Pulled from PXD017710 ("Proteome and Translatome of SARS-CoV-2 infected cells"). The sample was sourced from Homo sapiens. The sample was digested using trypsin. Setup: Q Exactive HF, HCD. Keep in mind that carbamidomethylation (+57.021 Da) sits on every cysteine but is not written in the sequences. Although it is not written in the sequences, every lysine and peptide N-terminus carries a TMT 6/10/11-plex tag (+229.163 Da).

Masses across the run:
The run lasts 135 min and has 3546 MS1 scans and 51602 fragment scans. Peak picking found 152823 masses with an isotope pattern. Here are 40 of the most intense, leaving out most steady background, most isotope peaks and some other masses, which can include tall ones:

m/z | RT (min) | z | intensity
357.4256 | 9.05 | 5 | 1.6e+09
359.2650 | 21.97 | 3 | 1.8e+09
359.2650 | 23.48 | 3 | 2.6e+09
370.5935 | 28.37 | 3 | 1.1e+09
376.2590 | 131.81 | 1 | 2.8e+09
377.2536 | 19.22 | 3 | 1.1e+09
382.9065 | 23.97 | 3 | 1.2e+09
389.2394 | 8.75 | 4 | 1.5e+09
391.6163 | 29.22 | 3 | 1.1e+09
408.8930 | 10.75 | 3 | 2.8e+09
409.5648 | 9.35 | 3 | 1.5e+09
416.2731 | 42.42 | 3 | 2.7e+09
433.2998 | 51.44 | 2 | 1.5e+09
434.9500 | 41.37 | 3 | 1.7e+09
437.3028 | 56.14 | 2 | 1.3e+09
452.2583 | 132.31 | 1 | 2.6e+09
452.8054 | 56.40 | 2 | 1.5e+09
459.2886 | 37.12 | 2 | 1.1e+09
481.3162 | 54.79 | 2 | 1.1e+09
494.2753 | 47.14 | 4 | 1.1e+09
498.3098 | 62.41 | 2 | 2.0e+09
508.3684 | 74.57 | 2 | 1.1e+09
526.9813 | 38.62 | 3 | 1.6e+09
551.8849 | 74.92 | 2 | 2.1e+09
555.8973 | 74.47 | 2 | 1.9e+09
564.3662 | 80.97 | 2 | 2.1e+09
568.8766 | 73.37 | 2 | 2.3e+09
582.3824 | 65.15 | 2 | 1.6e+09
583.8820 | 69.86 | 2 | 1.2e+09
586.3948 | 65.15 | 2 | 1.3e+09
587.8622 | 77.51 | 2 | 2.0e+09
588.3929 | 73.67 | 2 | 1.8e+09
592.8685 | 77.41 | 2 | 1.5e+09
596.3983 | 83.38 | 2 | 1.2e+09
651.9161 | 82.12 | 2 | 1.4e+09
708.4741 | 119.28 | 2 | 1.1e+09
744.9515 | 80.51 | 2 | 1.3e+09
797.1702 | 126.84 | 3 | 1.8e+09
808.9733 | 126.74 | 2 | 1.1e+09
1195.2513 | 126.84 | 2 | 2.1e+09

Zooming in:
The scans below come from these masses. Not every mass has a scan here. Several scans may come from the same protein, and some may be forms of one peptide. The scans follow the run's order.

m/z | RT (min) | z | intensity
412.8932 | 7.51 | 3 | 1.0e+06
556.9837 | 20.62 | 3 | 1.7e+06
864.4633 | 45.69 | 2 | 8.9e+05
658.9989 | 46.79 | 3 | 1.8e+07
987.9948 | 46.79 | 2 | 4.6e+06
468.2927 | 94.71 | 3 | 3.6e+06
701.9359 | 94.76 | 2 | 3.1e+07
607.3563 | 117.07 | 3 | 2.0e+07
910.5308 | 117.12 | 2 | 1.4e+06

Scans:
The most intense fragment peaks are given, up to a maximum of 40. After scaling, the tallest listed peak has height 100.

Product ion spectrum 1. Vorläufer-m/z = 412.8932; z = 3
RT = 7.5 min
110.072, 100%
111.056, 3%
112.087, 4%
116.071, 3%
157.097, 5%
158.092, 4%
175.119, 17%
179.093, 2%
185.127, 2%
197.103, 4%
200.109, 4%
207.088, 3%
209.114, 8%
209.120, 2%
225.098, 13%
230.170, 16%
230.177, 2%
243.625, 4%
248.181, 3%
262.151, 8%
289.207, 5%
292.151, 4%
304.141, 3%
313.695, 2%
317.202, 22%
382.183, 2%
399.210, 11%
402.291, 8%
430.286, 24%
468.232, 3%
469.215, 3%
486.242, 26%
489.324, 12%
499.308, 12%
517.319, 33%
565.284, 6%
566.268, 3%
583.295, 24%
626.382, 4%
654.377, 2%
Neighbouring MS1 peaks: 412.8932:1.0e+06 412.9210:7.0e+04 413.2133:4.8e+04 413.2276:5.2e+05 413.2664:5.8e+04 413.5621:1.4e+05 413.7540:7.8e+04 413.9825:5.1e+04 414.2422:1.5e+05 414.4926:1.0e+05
Peak identities:
175.12 → y1
262.15 → y2
399.21 → y3
200.11 → y3²⁺
486.24 → y4
243.63 → y4²⁺
583.30 → y5
292.15 → y5²⁺
317.20 → b1
430.29 → b2
517.32 → b3
654.38 → b4
158.09 → y1-NH3
382.18 → y3-NH3
468.23 → y4-H2O
469.22 → y4-NH3
565.28 → y5-H2O
566.27 → y5-NH3
499.31 → b3-H2O
289.21 → a1
402.29 → a2
489.32 → a3
626.38 → a4
197.10 → int SH-CO
207.09 → int SH-H2O
225.10 → int SH
110.07 → immonium H
112.09 → immonium R-NH3
230.17 → intact tag
Match: SLSHPSHSR (confidence 99%)

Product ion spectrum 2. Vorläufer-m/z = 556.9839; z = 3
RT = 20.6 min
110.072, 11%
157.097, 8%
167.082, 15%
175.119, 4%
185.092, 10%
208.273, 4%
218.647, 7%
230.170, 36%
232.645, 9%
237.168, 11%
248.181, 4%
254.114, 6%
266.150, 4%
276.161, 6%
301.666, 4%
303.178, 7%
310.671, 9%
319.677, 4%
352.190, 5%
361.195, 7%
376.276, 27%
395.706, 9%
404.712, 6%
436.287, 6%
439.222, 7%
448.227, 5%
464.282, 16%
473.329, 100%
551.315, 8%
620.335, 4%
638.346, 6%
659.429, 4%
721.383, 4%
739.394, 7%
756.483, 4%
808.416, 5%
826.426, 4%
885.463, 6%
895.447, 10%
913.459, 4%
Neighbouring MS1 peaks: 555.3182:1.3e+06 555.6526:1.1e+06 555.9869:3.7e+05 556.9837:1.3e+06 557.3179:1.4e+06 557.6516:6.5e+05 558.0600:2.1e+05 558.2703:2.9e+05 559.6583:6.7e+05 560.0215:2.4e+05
Peak identities:
376.28 → y1
473.33 → y2
237.17 → y2²⁺
659.43 → y4
756.48 → y5
464.28 → b2
232.65 → b2²⁺
551.32 → b3
276.16 → b3²⁺
638.35 → b4
319.68 → b4²⁺
739.39 → b5
826.43 → b6
913.46 → b7
620.34 → b4-H2O
310.67 → b4-H2O²⁺
721.38 → b5-H2O
361.20 → b5-H2O²⁺
808.42 → b6-H2O
404.71 → b6-H2O²⁺
895.45 → b7-H2O
448.23 → b7-H2O²⁺
436.29 → a2
885.46 → a7
157.10 → int SP-CO
167.08 → int SP-H2O
185.09 → int SP
110.07 → immonium H
230.17 → intact tag
Match: PHSSTSSPSVPK (confidence 99%)

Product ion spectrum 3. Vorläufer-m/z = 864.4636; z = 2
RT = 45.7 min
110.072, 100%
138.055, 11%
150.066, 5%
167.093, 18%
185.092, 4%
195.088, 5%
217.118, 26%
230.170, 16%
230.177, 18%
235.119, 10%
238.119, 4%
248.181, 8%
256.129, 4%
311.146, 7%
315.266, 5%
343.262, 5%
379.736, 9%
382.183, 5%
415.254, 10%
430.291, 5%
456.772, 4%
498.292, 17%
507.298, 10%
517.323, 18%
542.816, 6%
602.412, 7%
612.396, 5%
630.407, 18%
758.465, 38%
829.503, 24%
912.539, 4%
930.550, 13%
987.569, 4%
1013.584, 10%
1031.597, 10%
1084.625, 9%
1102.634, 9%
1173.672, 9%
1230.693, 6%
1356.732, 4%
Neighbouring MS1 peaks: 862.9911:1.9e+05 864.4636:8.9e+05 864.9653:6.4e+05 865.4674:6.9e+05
Peak identities:
217.12 → y2
430.29 → b2
517.32 → b3
630.41 → b4
758.47 → b5
829.50 → b6
930.55 → b7
1031.60 → b8
1102.63 → b9
1173.67 → b10
1230.69 → b11
612.40 → b4-H2O
912.54 → b7-H2O
1013.58 → b8-H2O
1084.63 → b9-H2O
1356.73 → b13-H2O
602.41 → a4
167.09 → int GH-CO
195.09 → int GH
235.12 → int HP
110.07 → immonium H
230.17 → intact tag
Match: ISSIQATTAAGSGHPT (confidence 99%)

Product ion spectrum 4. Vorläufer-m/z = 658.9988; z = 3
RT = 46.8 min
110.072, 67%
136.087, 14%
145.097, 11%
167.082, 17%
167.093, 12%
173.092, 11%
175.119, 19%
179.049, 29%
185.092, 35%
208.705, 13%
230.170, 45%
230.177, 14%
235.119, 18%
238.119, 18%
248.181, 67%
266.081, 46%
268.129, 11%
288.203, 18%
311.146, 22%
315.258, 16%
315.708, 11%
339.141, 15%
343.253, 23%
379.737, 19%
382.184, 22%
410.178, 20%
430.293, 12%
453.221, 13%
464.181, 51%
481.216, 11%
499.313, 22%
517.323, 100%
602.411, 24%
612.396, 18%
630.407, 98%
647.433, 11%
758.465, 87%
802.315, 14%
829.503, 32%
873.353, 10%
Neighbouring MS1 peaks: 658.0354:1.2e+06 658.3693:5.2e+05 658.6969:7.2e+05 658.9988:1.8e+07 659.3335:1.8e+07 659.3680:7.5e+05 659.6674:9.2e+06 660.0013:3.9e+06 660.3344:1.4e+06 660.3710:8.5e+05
Relative to scan 3, the neutral mass is about 247.06 Da heavier. Recurring here: scan 3's b2, b3, b4, b5 and b6. Moved by the same mass: scan 3's y2 to 464.18 (y4 here).
Peak identities:
179.05 → y1
266.08 → y2
464.18 → y4
802.32 → y8
873.35 → y9
343.25 → b1
430.29 → b2
517.32 → b3
630.41 → b4
758.47 → b5
829.50 → b6
499.31 → b3-H2O
612.40 → b4-H2O
315.26 → a1
602.41 → a4
145.10 → int AT-CO
173.09 → int AT
235.12 → int HP
339.14 → int GSGH
110.07 → immonium H
230.17 → intact tag
Match: ISSIQATTAAGSGHPTSC (confidence 99%)

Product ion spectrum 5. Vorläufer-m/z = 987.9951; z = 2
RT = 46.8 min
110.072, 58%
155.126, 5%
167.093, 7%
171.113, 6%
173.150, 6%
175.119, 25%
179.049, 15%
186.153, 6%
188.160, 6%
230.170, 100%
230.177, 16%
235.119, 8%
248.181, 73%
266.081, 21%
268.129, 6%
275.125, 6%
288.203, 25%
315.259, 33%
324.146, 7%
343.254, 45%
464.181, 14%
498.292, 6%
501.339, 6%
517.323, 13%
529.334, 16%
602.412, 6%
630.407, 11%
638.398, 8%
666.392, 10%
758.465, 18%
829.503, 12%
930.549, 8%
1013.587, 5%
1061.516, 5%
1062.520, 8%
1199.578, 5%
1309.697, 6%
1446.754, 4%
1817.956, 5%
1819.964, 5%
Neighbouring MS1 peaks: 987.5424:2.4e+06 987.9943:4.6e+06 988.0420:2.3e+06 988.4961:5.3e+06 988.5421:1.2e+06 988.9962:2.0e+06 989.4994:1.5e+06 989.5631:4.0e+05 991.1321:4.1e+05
The same neutral mass as scan 4, at another charge and at about the same time. The peaks in common include scan 4's b1, b3, b4, b5, b6, y1, y2 and y4.
Peak identities:
179.05 → y1
266.08 → y2
464.18 → y4
343.25 → b1
517.32 → b3
630.41 → b4
758.47 → b5
829.50 → b6
930.55 → b7
1013.59 → b8-H2O
315.26 → a1
602.41 → a4
110.07 → immonium H
230.17 → intact tag
Match: ISSIQATTAAGSGHPTSC (confidence 99%)

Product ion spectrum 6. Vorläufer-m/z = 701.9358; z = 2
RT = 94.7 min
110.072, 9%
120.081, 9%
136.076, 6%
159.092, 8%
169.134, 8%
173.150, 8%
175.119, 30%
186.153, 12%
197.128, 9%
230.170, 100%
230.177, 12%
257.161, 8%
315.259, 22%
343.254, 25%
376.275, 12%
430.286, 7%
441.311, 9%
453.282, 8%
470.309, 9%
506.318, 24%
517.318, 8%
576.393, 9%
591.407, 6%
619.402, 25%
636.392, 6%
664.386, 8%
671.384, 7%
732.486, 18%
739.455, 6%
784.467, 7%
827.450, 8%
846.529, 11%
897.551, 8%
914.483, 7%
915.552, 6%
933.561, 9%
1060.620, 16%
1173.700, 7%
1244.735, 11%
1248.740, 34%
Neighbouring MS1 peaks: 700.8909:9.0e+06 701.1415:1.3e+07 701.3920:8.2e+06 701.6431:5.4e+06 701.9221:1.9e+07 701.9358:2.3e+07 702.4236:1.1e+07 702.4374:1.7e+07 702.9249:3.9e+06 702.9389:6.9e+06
Peak identities:
175.12 → y1
470.31 → y4
671.38 → y6
784.47 → y7
897.55 → y8
1060.62 → y9
343.25 → b1
506.32 → b2
619.40 → b3
732.49 → b4
846.53 → b5
933.56 → b6
257.16 → y2-NH3
453.28 → y4-NH3
915.55 → b6-H2O
315.26 → a1
591.41 → a3
169.13 → int PV-CO
197.13 → int PV
136.08 → immonium Y
230.17 → intact tag
Match: LYLINSPVVR (confidence 99%)

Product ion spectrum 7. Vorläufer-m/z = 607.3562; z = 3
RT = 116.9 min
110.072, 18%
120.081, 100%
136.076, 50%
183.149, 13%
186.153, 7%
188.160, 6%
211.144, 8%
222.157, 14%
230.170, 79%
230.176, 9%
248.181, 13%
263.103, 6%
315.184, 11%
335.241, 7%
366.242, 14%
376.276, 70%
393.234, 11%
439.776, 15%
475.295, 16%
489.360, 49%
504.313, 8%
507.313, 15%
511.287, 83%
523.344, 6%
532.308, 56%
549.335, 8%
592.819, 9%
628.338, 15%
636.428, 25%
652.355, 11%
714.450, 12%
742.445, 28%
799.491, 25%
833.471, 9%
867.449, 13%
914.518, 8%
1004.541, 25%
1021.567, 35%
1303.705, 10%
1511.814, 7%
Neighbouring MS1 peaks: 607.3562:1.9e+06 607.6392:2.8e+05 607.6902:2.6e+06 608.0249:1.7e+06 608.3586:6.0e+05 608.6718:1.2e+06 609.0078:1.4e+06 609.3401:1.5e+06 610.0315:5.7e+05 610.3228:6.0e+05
Peak identities:
376.28 → y1
489.36 → y2
636.43 → y3
799.49 → y4
914.52 → y5
393.23 → b1
549.34 → b2
1021.57 → b6
511.29 → b6²⁺
592.82 → b7²⁺
532.31 → b2-NH3
315.18 → b3-NH3²⁺
742.45 → b4-NH3
1004.54 → b6-NH3
183.15 → int PL-CO
211.14 → int PL
263.10 → int FD
120.08 → immonium F
136.08 → immonium Y
230.17 → intact tag
Match: YRPLFDYFLK (confidence 99%)

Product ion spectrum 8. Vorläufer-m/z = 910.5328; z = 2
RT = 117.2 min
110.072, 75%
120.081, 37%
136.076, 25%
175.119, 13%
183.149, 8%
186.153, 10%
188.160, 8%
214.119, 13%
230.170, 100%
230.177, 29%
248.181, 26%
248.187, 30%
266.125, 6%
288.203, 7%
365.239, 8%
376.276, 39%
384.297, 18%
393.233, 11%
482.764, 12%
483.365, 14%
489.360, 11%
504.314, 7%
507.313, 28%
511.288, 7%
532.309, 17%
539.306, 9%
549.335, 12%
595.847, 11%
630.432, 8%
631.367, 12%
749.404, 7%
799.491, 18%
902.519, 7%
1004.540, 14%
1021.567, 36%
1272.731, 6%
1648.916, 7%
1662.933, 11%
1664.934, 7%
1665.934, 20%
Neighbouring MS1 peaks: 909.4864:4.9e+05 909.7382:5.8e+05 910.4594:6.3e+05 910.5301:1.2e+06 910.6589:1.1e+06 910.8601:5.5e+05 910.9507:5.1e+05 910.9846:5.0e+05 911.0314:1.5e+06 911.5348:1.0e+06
Same neutral mass as scan 7, in a different charge state and at about the same time. Recurring here: scan 7's b1, b2, b6, b6²⁺, y1, y2 and y4.
Peak identities:
376.28 → y1
489.36 → y2
799.49 → y4
393.23 → b1
549.34 → b2
1021.57 → b6
511.29 → b6²⁺
532.31 → b2-NH3
1004.54 → b6-NH3
365.24 → a1
120.08 → immonium F
136.08 → immonium Y
230.17 → intact tag
Match: YRPLFDYFLK (confidence 99%)

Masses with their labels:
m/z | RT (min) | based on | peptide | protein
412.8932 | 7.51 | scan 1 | SLSHPSHSR | SPTY2D1
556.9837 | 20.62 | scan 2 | PHSSTSSPSVPK | SPTY2D1
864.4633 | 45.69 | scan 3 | ISSIQATTAAGSGHPT | TKT
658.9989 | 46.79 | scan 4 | ISSIQATTAAGSGHPTSC | TKT
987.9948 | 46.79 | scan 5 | ISSIQATTAAGSGHPTSC | TKT
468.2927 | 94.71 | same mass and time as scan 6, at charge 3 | LYLINSPVVR | IARS1
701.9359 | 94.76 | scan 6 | LYLINSPVVR | IARS1
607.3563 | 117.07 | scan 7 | YRPLFDYFLK | IARS1
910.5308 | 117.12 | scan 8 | YRPLFDYFLK | IARS1

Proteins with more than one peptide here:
- Scans 1 and 2: 2 peptides of Protein SPT2 homolog (SPTY2D1, Q68D10). These scans cover residues 315-326 and 344-352 of its 685 residues.
- Scans 3, 4 and 5: 2 peptides of Transketolase (TKT, P29401). These scans cover residues 24-41 of its 623 residues.
- Scans 6, 7 and 8: 2 peptides of Isoleucine--tRNA ligase, cytoplasmic (IARS1, P41252). These scans cover residues 289-298 and 625-634 of its 1262 residues.